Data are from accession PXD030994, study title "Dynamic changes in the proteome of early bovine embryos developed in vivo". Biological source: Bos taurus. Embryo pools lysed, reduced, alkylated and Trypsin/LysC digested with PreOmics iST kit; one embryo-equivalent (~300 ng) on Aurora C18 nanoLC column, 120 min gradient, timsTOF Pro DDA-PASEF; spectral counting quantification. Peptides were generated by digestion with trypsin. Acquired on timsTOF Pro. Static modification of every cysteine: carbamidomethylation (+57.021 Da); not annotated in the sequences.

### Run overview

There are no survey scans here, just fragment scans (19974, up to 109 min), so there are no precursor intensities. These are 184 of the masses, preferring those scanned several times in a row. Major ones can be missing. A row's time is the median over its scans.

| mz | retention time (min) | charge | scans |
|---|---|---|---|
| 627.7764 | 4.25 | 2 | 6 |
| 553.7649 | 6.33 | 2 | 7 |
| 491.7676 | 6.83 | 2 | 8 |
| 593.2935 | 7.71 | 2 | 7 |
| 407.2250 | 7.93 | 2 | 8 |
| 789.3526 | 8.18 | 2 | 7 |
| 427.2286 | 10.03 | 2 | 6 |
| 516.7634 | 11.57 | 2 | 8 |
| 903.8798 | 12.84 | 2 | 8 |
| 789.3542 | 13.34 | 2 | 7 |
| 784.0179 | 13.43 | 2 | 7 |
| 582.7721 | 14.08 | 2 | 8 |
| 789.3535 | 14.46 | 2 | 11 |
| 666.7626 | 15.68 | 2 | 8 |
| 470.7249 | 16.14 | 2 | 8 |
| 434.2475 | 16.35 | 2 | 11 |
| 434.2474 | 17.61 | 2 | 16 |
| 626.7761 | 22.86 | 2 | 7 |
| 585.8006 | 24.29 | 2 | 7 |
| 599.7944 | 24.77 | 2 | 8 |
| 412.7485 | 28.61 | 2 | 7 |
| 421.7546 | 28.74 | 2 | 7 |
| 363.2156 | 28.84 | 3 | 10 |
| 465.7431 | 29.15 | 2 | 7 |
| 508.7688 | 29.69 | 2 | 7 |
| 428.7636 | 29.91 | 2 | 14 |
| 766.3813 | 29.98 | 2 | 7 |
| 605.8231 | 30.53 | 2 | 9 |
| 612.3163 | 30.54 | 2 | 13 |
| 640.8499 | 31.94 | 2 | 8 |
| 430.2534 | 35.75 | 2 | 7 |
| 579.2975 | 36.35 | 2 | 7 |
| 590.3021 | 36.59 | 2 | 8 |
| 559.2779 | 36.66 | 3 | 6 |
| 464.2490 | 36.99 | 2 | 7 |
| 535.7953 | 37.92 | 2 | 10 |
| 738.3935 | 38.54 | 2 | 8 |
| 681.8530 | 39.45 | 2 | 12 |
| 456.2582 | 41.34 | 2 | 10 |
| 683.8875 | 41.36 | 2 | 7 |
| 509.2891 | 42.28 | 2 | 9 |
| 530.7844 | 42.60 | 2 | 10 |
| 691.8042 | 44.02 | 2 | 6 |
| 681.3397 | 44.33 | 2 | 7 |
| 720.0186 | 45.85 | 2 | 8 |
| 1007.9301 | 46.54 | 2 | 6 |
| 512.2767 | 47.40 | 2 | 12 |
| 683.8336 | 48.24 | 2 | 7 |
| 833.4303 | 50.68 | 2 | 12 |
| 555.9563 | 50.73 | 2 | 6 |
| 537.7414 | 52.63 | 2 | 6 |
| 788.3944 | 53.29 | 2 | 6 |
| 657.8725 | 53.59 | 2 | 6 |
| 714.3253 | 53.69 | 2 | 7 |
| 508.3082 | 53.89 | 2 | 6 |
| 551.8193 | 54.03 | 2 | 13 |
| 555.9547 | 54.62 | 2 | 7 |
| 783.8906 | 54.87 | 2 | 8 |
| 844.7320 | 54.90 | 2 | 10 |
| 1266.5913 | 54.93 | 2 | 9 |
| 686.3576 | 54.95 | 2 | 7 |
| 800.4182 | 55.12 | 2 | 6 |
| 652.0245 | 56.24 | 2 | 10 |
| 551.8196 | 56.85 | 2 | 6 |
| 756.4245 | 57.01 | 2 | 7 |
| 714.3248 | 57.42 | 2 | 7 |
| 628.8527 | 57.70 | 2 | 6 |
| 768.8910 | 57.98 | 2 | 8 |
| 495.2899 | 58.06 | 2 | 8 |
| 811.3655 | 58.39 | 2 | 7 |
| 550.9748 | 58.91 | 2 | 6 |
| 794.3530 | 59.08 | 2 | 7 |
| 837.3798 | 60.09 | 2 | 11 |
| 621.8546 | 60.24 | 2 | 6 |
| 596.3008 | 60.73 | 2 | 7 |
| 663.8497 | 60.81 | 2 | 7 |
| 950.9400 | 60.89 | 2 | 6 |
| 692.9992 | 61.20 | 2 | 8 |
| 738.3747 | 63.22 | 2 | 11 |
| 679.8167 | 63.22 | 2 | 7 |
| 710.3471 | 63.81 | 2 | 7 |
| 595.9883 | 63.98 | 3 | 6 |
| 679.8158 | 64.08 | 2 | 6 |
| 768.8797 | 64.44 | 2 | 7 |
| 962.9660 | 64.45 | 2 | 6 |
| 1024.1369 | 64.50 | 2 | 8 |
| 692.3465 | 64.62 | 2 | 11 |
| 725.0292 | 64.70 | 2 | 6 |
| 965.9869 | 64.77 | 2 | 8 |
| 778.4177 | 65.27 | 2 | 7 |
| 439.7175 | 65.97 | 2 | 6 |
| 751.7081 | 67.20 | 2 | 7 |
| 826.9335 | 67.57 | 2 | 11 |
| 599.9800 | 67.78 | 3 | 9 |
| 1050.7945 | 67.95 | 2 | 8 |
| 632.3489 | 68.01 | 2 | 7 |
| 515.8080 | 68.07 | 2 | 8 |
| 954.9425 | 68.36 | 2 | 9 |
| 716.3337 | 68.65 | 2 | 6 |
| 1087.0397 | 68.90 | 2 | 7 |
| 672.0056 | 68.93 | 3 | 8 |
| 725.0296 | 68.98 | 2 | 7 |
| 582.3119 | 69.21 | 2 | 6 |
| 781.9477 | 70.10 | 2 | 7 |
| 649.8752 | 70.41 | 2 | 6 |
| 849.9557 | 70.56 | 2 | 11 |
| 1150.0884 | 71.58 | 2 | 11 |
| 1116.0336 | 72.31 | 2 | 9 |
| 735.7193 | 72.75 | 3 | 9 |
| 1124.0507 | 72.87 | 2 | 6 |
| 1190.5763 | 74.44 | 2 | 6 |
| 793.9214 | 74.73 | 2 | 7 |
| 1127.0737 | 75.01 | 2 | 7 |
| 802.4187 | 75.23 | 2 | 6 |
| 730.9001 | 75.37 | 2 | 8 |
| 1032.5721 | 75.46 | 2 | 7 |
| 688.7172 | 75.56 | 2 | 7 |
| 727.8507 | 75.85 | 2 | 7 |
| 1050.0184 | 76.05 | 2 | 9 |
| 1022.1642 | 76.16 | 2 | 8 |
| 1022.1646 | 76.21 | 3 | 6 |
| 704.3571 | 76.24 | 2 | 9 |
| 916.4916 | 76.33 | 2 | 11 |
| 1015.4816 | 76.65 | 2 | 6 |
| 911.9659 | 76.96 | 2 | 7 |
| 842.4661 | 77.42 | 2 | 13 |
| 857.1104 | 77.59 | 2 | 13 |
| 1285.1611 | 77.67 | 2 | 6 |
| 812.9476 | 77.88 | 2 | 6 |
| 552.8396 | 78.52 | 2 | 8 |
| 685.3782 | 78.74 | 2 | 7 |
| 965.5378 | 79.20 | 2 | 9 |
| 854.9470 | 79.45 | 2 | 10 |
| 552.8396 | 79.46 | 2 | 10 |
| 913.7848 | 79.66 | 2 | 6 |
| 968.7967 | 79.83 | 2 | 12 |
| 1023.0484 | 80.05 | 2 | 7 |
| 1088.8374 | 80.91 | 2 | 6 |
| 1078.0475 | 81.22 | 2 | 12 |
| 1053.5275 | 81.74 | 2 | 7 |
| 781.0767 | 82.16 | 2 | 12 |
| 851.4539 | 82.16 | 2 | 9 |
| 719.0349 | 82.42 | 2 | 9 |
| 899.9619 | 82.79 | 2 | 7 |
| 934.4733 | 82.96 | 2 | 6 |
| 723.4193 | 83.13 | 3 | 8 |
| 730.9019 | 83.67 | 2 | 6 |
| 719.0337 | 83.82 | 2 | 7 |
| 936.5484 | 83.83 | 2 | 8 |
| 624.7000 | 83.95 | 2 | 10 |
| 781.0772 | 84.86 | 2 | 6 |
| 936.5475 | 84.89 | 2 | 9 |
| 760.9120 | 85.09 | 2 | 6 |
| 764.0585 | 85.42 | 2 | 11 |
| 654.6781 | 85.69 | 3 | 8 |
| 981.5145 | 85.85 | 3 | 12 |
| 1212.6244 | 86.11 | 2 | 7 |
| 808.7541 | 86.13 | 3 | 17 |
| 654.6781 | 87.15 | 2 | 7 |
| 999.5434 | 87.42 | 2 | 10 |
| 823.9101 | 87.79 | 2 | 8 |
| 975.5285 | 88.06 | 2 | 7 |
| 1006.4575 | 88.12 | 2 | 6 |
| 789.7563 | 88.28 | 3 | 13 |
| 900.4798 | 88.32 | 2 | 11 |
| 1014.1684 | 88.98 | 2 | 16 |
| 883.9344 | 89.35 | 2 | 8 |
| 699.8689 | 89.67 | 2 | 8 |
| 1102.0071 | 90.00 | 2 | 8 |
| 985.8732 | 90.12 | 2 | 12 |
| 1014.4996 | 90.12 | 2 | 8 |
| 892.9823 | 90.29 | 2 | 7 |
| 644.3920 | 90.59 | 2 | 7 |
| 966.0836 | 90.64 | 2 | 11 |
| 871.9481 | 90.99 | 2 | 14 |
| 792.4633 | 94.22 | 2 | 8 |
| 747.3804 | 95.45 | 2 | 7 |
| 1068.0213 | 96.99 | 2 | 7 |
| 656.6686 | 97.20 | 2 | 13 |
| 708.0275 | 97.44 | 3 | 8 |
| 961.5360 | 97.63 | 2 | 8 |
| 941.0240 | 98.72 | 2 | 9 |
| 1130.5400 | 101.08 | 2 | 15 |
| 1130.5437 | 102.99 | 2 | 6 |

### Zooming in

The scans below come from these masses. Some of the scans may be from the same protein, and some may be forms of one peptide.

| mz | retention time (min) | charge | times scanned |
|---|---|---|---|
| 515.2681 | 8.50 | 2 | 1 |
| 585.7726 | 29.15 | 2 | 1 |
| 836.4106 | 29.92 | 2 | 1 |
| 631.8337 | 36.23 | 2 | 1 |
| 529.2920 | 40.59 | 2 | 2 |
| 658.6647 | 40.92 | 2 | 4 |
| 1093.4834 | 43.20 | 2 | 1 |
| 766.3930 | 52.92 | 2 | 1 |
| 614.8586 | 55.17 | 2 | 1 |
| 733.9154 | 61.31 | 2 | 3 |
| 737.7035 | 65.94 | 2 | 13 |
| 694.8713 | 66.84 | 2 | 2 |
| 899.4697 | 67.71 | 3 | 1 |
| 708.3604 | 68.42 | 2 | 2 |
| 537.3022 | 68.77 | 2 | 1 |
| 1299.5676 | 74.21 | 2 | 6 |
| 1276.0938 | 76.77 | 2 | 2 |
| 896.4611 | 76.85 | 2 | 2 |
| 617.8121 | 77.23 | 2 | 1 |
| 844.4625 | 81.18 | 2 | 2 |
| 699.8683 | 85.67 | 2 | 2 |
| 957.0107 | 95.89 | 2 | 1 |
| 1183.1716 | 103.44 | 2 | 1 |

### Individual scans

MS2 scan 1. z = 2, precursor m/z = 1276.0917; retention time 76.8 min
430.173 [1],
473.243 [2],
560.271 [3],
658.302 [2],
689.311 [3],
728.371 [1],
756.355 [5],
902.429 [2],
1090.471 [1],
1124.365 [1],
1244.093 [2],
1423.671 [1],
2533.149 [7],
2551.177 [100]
Peaks accounted for:
y4: 473.243
y5: 560.271
y6: 689.311
y8: 902.429
b3: 430.173
b6: 756.355
p-CH4SO(2+): 1244.093
Potential peptides:
  WNELNVGDVVM(+15.99)VNYNVESPSNR (probable)
Protein: E3 ubiquitin-protein ligase UHRF (UHRF2, F1MFX7)

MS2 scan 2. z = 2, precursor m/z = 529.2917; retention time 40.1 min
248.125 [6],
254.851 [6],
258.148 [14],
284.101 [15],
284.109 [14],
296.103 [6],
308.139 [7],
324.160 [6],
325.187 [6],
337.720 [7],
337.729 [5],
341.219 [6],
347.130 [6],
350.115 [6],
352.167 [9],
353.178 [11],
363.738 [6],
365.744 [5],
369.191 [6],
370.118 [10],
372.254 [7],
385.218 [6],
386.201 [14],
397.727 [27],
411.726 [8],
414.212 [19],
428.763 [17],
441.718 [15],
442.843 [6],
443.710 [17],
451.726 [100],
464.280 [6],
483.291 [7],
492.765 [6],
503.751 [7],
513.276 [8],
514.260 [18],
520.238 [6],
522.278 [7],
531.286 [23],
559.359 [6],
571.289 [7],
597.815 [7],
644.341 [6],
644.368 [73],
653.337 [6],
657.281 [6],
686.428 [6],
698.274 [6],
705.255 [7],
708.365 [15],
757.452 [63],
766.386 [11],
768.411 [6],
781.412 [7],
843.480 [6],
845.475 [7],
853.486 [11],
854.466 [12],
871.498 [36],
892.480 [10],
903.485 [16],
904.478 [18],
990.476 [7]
Peaks accounted for:
y4: 531.286
y5: 644.368
y6: 757.452
y7: 871.498
b3: 414.212
y3-H2O: 385.218
y3-NH3: 386.201
y4-H2O: 513.276
y4-NH3: 514.260
y7-NH3: 854.466
b2-NH3: 284.101
b6-NH3: 766.386
internal NLL: 341.219
internal LLQQ: 483.291
Potential peptides:
  WNLLQQQK (secure)
Protein: Keratin, type II cytoskeletal 8 (KRT8, P05786) (or a close relative)

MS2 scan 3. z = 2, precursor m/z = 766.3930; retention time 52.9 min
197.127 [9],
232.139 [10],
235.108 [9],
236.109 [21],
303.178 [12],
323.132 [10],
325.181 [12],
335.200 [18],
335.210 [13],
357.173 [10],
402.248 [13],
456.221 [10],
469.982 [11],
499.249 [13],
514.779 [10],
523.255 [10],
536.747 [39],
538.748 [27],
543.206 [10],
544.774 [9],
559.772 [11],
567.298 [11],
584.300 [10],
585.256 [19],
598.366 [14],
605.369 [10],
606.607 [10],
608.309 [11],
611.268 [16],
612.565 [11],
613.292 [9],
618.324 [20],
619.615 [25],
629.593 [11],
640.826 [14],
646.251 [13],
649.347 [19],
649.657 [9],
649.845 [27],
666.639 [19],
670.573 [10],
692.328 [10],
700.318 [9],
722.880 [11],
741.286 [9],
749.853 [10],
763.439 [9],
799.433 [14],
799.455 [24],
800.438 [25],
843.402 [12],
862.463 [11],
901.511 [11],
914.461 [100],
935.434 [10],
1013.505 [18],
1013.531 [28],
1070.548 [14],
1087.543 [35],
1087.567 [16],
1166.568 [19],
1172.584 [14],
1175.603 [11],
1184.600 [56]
Peaks accounted for:
y2: 232.139
y3: 303.178
y4: 402.248
y6: 598.366
y8: 799.433
y9: 914.461
y10: 1013.531
y12: 1184.600
y13(2+): 649.347
y14(2+): 722.880
b2: 235.108
b6: 618.324
y12-NH3(2+): 584.300
y13-NH3(2+): 640.826
y13(2+) M+1: 649.845
Potential peptides:
  SFIGNVDNSPVVAGR (secure)
Protein: F2R like trypsin receptor 1 (F2RL1, F1MPG4)

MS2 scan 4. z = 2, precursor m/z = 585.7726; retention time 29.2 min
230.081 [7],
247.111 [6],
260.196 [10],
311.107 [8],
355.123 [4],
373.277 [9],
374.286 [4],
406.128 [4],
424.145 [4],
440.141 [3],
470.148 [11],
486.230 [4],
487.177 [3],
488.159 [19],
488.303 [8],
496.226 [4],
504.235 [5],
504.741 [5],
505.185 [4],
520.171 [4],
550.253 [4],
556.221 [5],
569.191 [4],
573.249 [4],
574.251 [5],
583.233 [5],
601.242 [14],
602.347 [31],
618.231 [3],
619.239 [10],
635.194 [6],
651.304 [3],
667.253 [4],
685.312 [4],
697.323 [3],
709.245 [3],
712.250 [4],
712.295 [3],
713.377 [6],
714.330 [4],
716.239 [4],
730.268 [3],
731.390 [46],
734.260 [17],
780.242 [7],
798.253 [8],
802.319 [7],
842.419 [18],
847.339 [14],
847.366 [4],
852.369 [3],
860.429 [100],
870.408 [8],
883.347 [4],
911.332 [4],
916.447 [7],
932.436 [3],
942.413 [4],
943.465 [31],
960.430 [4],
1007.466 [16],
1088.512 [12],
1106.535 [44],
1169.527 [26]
Peaks accounted for:
y2: 260.196
y3: 373.277
y4: 488.303
y5: 602.347
y6: 731.390
y7: 860.429
y8: 1007.466
y8(2+): 504.235
b2: 311.107
b3: 440.141
b4: 569.191
b6: 798.253
b7: 911.332
y6-H2O: 713.377
y7-H2O: 842.419
y8-CH4SO: 943.465
b6-CH4SO: 734.260
b6-H2O: 780.242
b7-CH4SO: 847.339
b8-CH4SO: 960.430
a7: 883.347
internal M(+15.99)EE: 406.128
internal EEND: 488.159
y8(2+) M+1: 504.741
Potential peptides:
  YM(+15.99)EENDLLK (secure)
Protein: B-cell receptor-associated protein (BCAP31, Q5E9F1)

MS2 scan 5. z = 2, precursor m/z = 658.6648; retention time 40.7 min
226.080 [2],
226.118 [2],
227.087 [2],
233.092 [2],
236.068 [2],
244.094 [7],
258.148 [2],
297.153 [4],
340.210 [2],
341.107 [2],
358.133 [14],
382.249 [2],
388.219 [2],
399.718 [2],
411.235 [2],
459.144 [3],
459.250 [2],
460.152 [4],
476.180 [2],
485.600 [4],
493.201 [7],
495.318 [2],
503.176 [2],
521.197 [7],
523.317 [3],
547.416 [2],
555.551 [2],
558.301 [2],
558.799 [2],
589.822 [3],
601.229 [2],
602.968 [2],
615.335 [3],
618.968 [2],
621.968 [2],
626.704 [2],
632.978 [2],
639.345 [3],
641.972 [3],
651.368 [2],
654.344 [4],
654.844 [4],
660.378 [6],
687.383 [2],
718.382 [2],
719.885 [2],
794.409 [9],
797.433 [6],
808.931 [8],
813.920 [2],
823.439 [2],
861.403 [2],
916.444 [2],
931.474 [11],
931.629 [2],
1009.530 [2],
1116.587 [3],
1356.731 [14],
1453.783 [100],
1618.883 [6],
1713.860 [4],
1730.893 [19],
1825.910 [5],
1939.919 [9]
Peaks accounted for: none
Potential peptides: not identified

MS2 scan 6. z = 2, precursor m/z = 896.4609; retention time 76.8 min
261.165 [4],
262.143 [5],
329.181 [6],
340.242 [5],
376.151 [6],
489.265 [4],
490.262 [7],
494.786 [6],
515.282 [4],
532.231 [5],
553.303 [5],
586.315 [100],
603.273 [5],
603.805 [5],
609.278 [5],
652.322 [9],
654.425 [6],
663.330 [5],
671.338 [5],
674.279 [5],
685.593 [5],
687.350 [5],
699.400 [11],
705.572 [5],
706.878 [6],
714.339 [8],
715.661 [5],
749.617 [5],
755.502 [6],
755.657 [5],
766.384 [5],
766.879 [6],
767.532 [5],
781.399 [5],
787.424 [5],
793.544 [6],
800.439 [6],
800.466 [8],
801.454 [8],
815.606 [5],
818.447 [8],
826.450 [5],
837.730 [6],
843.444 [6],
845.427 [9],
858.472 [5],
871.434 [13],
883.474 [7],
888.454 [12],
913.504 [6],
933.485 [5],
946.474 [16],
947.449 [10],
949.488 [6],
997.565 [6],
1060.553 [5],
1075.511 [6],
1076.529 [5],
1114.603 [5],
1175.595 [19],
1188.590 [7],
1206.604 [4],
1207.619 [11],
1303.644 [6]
Peaks accounted for:
y2: 262.143
y5: 586.315
y6: 699.400
y7: 800.439
y9: 1060.553
y10: 1175.595
y11(2+): 652.322
y13(2+): 766.384
b2: 261.165
b4: 489.265
b7: 845.427
b10: 1206.604
b11: 1303.644
b6-H2O: 714.339
b9-H2O: 1075.511
b10-H2O: 1188.590
internal DLM(+15.99): 376.151
y13(2+) M+1: 766.879
Potential peptides:
  LFLDQDLM(+15.99)TLPVQDK (secure)
Protein: Ferrochelatase, mitochondrial (FECH, P22600)

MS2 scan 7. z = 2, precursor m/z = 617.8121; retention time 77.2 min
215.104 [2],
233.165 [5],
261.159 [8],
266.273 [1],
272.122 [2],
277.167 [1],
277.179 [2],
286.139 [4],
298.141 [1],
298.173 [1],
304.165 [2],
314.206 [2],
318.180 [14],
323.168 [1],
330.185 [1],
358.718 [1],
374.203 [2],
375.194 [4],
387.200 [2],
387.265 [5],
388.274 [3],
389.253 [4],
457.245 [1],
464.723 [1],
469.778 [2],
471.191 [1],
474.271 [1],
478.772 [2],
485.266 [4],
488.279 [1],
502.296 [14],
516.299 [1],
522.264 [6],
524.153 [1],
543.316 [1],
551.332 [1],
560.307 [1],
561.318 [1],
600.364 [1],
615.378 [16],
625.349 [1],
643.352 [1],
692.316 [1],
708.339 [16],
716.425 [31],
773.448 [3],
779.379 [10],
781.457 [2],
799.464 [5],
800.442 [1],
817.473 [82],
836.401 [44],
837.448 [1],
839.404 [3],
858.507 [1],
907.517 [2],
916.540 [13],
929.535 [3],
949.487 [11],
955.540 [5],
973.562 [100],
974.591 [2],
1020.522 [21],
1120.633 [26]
Peaks accounted for:
y3: 375.194
y4: 522.264
y5: 708.339
y6: 779.379
y7: 836.401
y8: 949.487
y9: 1020.522
y10(2+): 560.307
b2: 215.104
b3: 286.139
Potential peptides:
  DVALGAWFEAR (secure)
Protein: E3 ubiquitin-protein ligase UHRF (UHRF2, F1MFX7)
Apparently also in the isolation window: IFGVTTLDIVR (2+, m/z 617.36): b2 261.159, b3 318.180, y4 502.296, y5 615.378, y6 716.425, y7 817.473, y8 916.540, y9 973.562, y10 1120.633

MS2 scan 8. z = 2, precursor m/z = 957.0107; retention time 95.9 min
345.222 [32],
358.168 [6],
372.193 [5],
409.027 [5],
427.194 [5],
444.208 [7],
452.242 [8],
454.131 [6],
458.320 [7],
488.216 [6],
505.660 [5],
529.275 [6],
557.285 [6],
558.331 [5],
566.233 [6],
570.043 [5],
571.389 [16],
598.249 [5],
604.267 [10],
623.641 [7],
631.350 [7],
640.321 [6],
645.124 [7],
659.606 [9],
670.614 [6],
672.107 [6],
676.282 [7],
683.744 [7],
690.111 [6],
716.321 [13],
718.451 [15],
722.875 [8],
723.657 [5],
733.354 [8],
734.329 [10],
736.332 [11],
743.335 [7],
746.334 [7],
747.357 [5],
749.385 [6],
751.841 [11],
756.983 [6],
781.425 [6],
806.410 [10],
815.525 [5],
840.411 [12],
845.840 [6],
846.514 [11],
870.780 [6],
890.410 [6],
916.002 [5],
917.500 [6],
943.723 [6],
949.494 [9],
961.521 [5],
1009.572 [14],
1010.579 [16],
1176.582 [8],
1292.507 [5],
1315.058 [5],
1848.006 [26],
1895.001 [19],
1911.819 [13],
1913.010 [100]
Peaks accounted for:
y3: 345.222
y5: 571.389
y6: 718.451
y7: 846.514
y8: 1009.572
b6: 557.285
y13-NH3(2+): 749.385
y14-H2O(2+): 806.410
b5-H2O: 452.242
b7-CH4SO: 640.321
p: 1913.010
y8 M+1: 1010.579
Potential peptides:
  VAIDASM(+15.99)SIYQFLIAVR (probable)
Protein: Flap endonuclease 1 (FEN1, Q58DH8)

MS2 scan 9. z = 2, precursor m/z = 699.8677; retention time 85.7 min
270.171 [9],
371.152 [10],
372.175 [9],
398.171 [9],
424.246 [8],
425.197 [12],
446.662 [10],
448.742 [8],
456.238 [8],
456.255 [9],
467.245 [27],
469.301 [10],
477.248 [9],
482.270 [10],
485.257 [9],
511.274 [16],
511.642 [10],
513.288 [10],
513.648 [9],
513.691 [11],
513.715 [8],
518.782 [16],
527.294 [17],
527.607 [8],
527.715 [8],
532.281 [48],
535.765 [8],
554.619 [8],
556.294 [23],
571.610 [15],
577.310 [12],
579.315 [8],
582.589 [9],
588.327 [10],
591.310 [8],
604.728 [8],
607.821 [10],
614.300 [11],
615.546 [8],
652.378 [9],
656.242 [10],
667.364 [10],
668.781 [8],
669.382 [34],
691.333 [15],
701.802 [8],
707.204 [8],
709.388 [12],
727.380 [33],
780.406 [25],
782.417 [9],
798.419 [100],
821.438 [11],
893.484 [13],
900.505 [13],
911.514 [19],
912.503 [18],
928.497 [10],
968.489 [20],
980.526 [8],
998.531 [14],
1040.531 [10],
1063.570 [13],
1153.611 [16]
Peaks accounted for: none
Potential peptides: unassigned

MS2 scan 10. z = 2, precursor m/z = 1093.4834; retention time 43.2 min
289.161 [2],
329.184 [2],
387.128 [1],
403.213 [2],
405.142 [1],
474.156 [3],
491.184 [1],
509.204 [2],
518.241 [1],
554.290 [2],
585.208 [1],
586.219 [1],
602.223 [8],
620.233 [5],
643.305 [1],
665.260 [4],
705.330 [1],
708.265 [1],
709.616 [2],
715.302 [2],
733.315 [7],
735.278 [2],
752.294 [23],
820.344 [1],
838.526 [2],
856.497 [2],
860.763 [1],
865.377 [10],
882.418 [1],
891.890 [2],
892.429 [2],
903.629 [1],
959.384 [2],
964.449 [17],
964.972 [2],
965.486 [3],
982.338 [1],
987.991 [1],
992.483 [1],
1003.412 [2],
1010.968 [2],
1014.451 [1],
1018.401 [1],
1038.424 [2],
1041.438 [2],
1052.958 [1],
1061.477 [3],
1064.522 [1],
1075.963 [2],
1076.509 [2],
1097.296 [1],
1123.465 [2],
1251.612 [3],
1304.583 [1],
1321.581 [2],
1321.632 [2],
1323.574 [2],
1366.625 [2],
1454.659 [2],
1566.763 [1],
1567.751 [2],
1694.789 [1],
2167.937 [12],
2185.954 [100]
Peaks accounted for:
y2: 289.161
y4: 518.241
y5: 665.260
y6: 752.294
y7: 865.377
y8: 964.449
y11: 1251.612
y12: 1366.625
y14: 1566.763
y15: 1694.789
b3: 405.142
b5: 620.233
b6: 733.315
b7: 820.344
b10: 1123.465
b12: 1321.581
y6-NH3: 735.278
y16-H2O(2+): 882.418
b3-H2O: 387.128
b5-H2O: 602.223
b6-H2O: 715.302
b9-H2O: 1018.401
b12-NH3: 1304.583
p: 2185.954
internal SQI: 329.184
Potential peptides:
  EM(+15.99)QSQISDTSVVLSM(+15.99)DNNR (secure)
Protein: a variant or close relative of Keratin, type II cytoskeletal 8 (KRT8, P05786)

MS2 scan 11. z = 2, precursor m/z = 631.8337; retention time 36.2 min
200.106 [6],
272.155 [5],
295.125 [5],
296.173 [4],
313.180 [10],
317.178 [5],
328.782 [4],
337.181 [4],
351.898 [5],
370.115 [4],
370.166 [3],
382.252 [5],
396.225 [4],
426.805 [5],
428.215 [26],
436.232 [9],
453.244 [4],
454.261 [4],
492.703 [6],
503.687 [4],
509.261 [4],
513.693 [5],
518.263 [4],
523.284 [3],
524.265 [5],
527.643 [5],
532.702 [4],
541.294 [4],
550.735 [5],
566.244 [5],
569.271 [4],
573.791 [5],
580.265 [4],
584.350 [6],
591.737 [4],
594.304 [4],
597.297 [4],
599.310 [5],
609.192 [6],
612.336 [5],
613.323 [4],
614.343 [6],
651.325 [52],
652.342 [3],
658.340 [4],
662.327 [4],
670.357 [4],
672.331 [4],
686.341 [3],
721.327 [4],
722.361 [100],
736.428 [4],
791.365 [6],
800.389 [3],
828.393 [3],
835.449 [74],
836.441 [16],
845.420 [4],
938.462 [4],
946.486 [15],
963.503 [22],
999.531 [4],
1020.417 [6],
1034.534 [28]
Peaks accounted for:
y4: 436.232
y6: 594.304
y7: 651.325
y8: 722.361
y9: 835.449
y10: 963.503
y11: 1034.534
b4: 428.215
b5: 541.294
b6: 612.336
y10-NH3: 946.486
y11-NH3(2+): 509.261
b5-H2O: 523.284
b5-NH3: 524.265
a3: 272.155
Potential peptides:
  DIAQLAGSASTTK (secure)
Protein: DNA ligase (LIG1, A0A3S5ZPU0)

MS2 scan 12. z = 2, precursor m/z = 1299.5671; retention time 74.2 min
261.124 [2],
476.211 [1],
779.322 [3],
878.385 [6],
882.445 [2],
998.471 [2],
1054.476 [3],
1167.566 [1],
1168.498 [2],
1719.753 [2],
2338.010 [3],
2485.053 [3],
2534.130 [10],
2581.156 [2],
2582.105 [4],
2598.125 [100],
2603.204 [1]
Peaks accounted for:
y21: 2338.010
y22: 2485.053
b2: 261.124
b4: 476.211
b7: 779.322
b8: 878.385
p: 2598.125
Potential peptides:
  IM(+15.99)QSSSEVGYDAMLGDFVNM(+31.99)VEK (outside chance)
  IM(+15.99)QSSSEVGYDAM(+31.99)LGDFVNMVEK (outside chance)
These differ only in where the modification sits.
Protein: 60 kDa heat shock protein, mitochondrial (HSPD1, P31081), if the peptide is right

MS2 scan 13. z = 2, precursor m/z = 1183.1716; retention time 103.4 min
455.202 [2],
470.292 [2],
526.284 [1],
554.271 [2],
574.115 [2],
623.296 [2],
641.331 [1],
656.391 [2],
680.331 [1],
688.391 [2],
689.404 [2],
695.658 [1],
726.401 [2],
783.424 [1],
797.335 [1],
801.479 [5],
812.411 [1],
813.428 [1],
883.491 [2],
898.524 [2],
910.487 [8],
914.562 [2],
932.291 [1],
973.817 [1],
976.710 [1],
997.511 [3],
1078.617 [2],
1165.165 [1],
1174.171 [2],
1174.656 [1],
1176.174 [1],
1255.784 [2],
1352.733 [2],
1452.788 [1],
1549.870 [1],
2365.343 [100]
Peaks accounted for:
y6: 688.391
y7: 801.479
y8: 914.562
y11: 1255.784
b5: 554.271
b9: 910.487
b10: 997.511
y4-NH3: 470.292
b6-H2O: 623.296
b7-H2O: 680.331
a5: 526.284
p-H2O(2+): 1174.171
p-NH3(2+): 1174.656
p: 2365.343
Potential peptides:
  IPEDVSGLVSLEVLILSNNLLK (probable)
Protein: Leucine-rich repeat protein SHOC-2 (SHOC2, A6QLV3)

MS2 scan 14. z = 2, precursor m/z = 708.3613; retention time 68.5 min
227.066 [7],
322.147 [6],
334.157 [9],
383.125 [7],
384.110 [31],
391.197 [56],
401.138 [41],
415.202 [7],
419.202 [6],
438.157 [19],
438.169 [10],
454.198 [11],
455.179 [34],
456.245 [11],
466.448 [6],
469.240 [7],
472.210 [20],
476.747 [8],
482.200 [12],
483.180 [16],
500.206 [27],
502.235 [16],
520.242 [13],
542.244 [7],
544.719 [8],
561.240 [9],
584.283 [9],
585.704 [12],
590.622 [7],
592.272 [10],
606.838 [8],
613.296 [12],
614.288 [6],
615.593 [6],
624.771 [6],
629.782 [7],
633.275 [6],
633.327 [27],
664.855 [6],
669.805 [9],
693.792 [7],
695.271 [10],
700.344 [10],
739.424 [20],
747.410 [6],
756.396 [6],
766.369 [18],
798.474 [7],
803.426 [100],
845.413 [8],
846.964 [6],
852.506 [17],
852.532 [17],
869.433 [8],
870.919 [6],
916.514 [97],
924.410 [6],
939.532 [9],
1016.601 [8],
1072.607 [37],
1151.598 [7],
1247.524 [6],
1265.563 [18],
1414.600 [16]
Peaks accounted for:
y3: 391.197
y4: 520.242
y5: 633.327
y7: 803.426
y8: 916.514
y10: 1072.607
b4: 401.138
b5: 500.206
b6: 613.296
y4-CH4SO: 456.245
y4-H2O: 502.235
b4-H2O: 383.125
b4-NH3: 384.110
b5-H2O: 482.200
b5-NH3: 483.180
b8-NH3: 766.369
a5: 472.210
Potential peptides:
  DNNGVIGLLEPM(+15.99)K (secure)
Protein: Regulator of chromosome condensation (RCC1, A0A3Q1LX10)

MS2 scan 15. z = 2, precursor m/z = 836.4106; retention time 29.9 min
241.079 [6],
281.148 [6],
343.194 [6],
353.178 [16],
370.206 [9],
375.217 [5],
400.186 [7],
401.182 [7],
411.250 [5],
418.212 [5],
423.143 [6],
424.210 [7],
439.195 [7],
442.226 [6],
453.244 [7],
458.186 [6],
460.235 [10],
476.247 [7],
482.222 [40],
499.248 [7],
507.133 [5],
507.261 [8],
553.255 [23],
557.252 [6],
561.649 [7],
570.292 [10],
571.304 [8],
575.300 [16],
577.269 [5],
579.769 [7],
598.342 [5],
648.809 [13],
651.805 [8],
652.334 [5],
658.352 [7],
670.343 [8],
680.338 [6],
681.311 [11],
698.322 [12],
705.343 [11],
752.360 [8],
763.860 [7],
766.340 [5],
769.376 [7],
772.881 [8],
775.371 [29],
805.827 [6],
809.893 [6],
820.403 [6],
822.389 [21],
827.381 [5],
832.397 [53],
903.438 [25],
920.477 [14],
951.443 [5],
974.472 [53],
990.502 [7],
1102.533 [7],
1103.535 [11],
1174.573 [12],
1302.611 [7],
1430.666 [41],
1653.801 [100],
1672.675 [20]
Peaks accounted for:
y3: 375.217
y5: 575.300
y7: 775.371
y8: 832.397
y9: 903.438
y10: 974.472
y11: 1102.533
y13: 1302.611
y13(2+): 651.805
y14: 1430.666
b3: 370.206
b4: 499.248
b5: 570.292
b7: 769.376
y15-NH3(2+): 763.860
b3-NH3: 353.178
b4-NH3: 482.222
b5-NH3: 553.255
b6-H2O: 680.338
b6-NH3: 681.311
b7-NH3: 752.360
b8-H2O: 822.389
b10-NH3: 951.443
internal LQEA: 442.226
Potential peptides:
  QLQEAQAAGAEAEVEK (secure)
Protein: Flap endonuclease 1 (FEN1, Q58DH8)

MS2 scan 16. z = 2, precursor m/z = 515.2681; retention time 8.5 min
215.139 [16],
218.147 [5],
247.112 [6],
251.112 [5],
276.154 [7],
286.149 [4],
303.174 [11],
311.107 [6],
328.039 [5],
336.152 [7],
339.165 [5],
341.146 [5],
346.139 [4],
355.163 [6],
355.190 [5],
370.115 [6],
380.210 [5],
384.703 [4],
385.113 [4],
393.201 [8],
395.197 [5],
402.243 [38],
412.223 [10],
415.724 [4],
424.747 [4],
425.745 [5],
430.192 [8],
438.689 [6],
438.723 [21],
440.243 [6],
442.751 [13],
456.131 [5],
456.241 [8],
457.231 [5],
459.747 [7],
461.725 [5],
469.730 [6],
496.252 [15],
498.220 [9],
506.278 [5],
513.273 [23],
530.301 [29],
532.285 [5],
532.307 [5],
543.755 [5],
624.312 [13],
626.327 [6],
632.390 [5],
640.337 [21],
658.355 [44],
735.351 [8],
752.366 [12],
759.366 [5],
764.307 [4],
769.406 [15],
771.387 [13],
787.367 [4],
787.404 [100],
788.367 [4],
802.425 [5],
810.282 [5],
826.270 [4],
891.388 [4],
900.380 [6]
Peaks accounted for:
y2: 303.174
y3: 402.243
y4: 530.301
y5: 658.355
y6: 787.404
y2-NH3: 286.149
y4-NH3: 513.273
a2: 215.139
Potential peptides:
  EIEQQVQR (secure)
Protein: Carnitine O-palmitoyltransferase 1, muscle isoform (CPT1A, A0A3Q1M507)

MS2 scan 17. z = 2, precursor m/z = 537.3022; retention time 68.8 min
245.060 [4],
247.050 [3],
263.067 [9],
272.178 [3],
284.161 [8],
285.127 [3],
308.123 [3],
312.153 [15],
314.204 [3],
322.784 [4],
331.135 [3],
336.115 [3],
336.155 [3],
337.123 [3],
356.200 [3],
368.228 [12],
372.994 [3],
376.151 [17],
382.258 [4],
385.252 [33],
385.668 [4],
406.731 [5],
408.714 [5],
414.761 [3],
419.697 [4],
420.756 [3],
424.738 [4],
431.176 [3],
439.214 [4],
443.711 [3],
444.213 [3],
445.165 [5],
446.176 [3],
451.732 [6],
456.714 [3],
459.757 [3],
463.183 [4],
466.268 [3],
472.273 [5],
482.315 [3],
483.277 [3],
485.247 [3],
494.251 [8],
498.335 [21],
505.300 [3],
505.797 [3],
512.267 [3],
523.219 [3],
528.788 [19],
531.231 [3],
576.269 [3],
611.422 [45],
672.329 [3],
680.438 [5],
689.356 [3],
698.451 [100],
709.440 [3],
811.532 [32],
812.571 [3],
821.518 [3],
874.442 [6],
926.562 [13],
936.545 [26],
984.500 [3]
Peaks accounted for:
y3: 385.252
y4: 498.335
y5: 611.422
y6: 698.451
y7: 811.532
y8: 926.562
b2: 263.067
b3: 376.151
b4: 463.183
b5: 576.269
b6: 689.356
y3-NH3: 368.228
y6-H2O: 680.438
b2-H2O: 245.060
b3-CH4SO: 312.153
b4-H2O: 445.165
b5-CH4SO: 512.267
p-CH4SO(2+): 505.300
p-NH3(2+): 528.788
internal LSL: 314.204
p-CH4SO(2+) M+1: 505.797
Potential peptides:
  M(+15.99)DLSLLPLR (secure)
Protein: Receptor for retinol uptake STRA6 (STRA6, Q0V8E7)

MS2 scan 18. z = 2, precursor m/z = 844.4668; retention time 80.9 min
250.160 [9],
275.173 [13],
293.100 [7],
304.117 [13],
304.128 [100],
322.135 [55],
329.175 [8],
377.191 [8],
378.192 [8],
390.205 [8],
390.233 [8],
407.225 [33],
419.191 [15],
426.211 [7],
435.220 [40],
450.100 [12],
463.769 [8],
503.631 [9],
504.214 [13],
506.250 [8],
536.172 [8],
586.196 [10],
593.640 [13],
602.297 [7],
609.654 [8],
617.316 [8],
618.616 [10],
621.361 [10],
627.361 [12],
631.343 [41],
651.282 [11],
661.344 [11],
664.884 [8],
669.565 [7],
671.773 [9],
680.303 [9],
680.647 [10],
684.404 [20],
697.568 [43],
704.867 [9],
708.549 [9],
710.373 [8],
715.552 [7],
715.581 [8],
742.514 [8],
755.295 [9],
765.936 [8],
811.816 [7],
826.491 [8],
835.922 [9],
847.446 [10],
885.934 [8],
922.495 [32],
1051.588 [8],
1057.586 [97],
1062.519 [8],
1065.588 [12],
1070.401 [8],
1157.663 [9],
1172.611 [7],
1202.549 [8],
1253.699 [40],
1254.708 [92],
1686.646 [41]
Peaks accounted for:
y6: 661.344
y8: 847.446
y10: 1057.586
y12: 1253.699
y12(2+): 627.361
b3: 322.135
b4: 435.220
b6: 631.343
b3-H2O: 304.128
b7-H2O: 710.373
a4: 407.225
Potential peptides:
  GTYIPVPLVSELQSGK (probable)
Protein: Coagulation factor XIII A chain (F13A1, P12260)

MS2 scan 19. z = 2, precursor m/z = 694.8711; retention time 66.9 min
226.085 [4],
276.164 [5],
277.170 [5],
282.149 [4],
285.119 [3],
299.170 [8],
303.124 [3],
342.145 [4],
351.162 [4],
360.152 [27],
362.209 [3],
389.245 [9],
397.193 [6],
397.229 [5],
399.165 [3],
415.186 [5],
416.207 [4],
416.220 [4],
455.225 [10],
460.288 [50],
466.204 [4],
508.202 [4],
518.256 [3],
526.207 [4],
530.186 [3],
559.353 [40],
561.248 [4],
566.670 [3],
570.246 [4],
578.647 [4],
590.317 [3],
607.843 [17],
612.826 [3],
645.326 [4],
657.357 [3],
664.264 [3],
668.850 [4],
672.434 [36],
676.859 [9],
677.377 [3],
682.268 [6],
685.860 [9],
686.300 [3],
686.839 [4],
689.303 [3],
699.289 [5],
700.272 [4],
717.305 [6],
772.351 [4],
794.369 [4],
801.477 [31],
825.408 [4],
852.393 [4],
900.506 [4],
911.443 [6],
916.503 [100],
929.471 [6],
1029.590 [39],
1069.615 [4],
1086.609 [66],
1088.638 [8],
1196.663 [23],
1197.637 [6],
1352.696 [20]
Peaks accounted for:
y2: 276.164
y3: 389.245
y4: 460.288
y5: 559.353
y6: 672.434
y7: 801.477
y8: 916.503
y9: 1029.590
y10: 1086.609
y11(2+): 607.843
b3: 303.124
b4: 360.152
b7: 717.305
b9: 929.471
y11-H2O: 1196.663
y11-NH3: 1197.637
b3-H2O: 285.119
b4-H2O: 342.145
b5-H2O: 455.225
b6-H2O: 570.246
b7-H2O: 699.289
b7-NH3: 700.272
b9-H2O: 911.443
a7: 689.303
p-H2O(2+): 685.860
internal QGL: 299.170
Potential peptides:
  SSQGLDELVAITR (secure)
Protein: 2-oxoglutarate dehydrogenase-like, mitochondrial (OGDHL, A0A3Q1MWU4)

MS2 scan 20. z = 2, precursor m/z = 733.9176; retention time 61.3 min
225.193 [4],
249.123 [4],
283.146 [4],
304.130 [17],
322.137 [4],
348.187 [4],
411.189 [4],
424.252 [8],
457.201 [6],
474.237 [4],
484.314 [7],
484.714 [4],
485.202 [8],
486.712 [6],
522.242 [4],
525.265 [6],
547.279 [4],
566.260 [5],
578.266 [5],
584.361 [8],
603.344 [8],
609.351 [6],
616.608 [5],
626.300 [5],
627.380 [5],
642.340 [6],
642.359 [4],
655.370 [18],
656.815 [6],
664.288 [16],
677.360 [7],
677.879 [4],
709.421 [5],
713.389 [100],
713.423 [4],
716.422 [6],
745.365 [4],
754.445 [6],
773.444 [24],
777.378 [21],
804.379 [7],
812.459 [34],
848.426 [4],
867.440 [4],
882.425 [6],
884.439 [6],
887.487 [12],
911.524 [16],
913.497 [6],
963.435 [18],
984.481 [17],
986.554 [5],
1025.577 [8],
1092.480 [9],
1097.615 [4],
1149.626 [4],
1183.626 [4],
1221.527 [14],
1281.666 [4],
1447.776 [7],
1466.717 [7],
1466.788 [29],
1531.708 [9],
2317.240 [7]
Peaks accounted for:
y6: 713.389
y7: 812.459
y8: 911.524
y9: 1025.577
y11: 1183.626
y13(2+): 677.360
b7: 655.370
b8: 754.445
b5-H2O: 424.252
a7: 627.380
Potential peptides:
  LLGSANVVPEALQR (probable)
Protein: [F-actin]-monooxygenase MICAL1 (MICAL1, F1MH07)

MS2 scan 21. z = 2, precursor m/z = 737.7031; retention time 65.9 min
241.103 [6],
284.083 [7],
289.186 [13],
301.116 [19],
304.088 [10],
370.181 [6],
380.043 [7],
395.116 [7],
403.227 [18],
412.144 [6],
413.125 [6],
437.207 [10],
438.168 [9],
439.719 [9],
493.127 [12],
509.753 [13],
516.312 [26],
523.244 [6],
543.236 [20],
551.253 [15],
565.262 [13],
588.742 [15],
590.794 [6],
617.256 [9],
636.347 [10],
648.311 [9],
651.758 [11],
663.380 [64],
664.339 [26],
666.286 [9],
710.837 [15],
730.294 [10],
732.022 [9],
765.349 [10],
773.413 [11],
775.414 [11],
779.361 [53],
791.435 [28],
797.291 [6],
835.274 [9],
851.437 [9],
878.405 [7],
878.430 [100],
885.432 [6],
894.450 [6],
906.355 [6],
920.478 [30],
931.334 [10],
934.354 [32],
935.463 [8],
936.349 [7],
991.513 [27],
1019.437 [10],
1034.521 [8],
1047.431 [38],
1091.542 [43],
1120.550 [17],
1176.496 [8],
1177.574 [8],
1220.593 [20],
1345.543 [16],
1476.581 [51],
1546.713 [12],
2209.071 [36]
Peaks accounted for: none
Potential peptides: unassigned
Some peaks fit a peptide that may have been co-isolated: LGEHNIDVLEGNEQFINAAK (3+, m/z 737.70): y3 289.186, y4 403.227, y5 516.312, y6 663.380, b6 664.339, y8 920.478, y9 1034.521, y10 1091.542, y11 1220.593

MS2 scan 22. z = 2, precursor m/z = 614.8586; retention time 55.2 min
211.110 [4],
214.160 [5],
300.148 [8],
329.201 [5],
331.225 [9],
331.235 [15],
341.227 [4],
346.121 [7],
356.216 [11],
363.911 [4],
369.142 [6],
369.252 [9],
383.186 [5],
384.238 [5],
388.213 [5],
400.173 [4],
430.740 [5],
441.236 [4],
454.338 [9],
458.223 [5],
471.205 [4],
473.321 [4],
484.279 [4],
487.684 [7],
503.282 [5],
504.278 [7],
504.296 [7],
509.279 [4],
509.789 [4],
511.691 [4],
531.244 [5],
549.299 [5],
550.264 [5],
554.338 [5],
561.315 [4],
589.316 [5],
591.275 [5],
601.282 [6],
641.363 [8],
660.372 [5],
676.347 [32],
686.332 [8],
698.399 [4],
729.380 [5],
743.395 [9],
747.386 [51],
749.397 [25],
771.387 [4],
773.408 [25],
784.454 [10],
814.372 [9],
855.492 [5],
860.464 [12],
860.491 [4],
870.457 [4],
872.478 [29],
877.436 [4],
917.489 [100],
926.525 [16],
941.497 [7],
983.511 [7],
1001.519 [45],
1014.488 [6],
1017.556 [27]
Peaks accounted for:
y3: 331.235
y5: 589.316
y6: 676.347
y7: 747.386
y8: 860.464
y8(2+): 430.740
y9: 917.489
b4: 369.252
y7-H2O: 729.380
internal SEE: 346.121
Potential peptides:
  VLVGLASEELAK (secure)
Protein: Extended synaptotagmin-2 (ESYT2, A0AAA9SS32)
Apparently also in the isolation window: LIEVNGVDLAGK (2+, m/z 614.35): b3 356.216, y5 503.282, y8 773.408, y9 872.478, y10 1001.519

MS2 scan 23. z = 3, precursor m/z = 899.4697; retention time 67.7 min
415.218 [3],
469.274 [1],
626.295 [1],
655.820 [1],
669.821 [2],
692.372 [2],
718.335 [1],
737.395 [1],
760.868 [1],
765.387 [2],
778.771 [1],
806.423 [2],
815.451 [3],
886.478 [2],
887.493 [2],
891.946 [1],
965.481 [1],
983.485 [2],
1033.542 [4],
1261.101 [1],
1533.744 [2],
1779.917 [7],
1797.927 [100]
Peaks accounted for: none
Potential peptides: not identified

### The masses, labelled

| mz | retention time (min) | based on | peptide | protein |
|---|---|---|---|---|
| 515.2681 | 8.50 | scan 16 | EIEQQVQR | CPT1A |
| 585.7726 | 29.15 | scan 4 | YM(+15.99)EENDLLK | BCAP31 |
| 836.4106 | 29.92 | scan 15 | QLQEAQAAGAEAEVEK | FEN1 |
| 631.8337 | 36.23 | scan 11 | DIAQLAGSASTTK | LIG1 |
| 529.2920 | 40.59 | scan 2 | WNLLQQQK | KRT8 (or a close relative) |
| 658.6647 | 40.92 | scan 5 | unlabelled | - |
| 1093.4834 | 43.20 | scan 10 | EM(+15.99)QSQISDTSVVLSM(+15.99)DNNR | a variant or close relative of KRT8 |
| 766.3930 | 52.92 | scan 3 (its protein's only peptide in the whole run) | SFIGNVDNSPVVAGR | F2RL1 (rests on one peptide) |
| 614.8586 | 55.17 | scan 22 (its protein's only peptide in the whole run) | VLVGLASEELAK | ESYT2 (rests on one peptide) |
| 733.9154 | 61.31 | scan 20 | LLGSANVVPEALQR | MICAL1 |
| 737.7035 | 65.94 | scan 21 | unlabelled | - |
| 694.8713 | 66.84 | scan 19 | SSQGLDELVAITR | OGDHL |
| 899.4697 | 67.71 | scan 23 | unlabelled | - |
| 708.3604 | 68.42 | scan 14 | DNNGVIGLLEPM(+15.99)K | RCC1 |
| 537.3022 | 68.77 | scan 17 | M(+15.99)DLSLLPLR | STRA6 |
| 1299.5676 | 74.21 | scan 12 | IM(+15.99)QSSSEVGYDAMLGDFVNM(+31.99)VEK (only a guess) | HSPD1, if the peptide is right |
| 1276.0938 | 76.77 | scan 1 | WNELNVGDVVM(+15.99)VNYNVESPSNR | UHRF2 |
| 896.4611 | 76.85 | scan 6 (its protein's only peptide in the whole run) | LFLDQDLM(+15.99)TLPVQDK | FECH (rests on one peptide) |
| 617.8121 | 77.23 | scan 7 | DVALGAWFEAR | UHRF2 |
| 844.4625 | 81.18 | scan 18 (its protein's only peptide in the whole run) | GTYIPVPLVSELQSGK | F13A1 (rests on one peptide) |
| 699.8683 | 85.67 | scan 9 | unlabelled | - |
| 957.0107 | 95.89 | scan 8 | VAIDASM(+15.99)SIYQFLIAVR | FEN1 |
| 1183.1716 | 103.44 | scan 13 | IPEDVSGLVSLEVLILSNNLLK | SHOC2 |

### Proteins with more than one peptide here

- Scans 1 and 7: 2 peptides of E3 ubiquitin-protein ligase UHRF (UHRF2, F1MFX7). These scans cover residues 138-148 and 240-261 of its 802 residues.
- Scans 2 and 10: 2 peptides of Keratin, type II cytoskeletal 8 (KRT8, P05786) or of its close relatives.
- Scans 8 and 15: 2 peptides of Flap endonuclease 1 (FEN1, Q58DH8). These scans cover residues 31-47 and 110-125 of its 380 residues.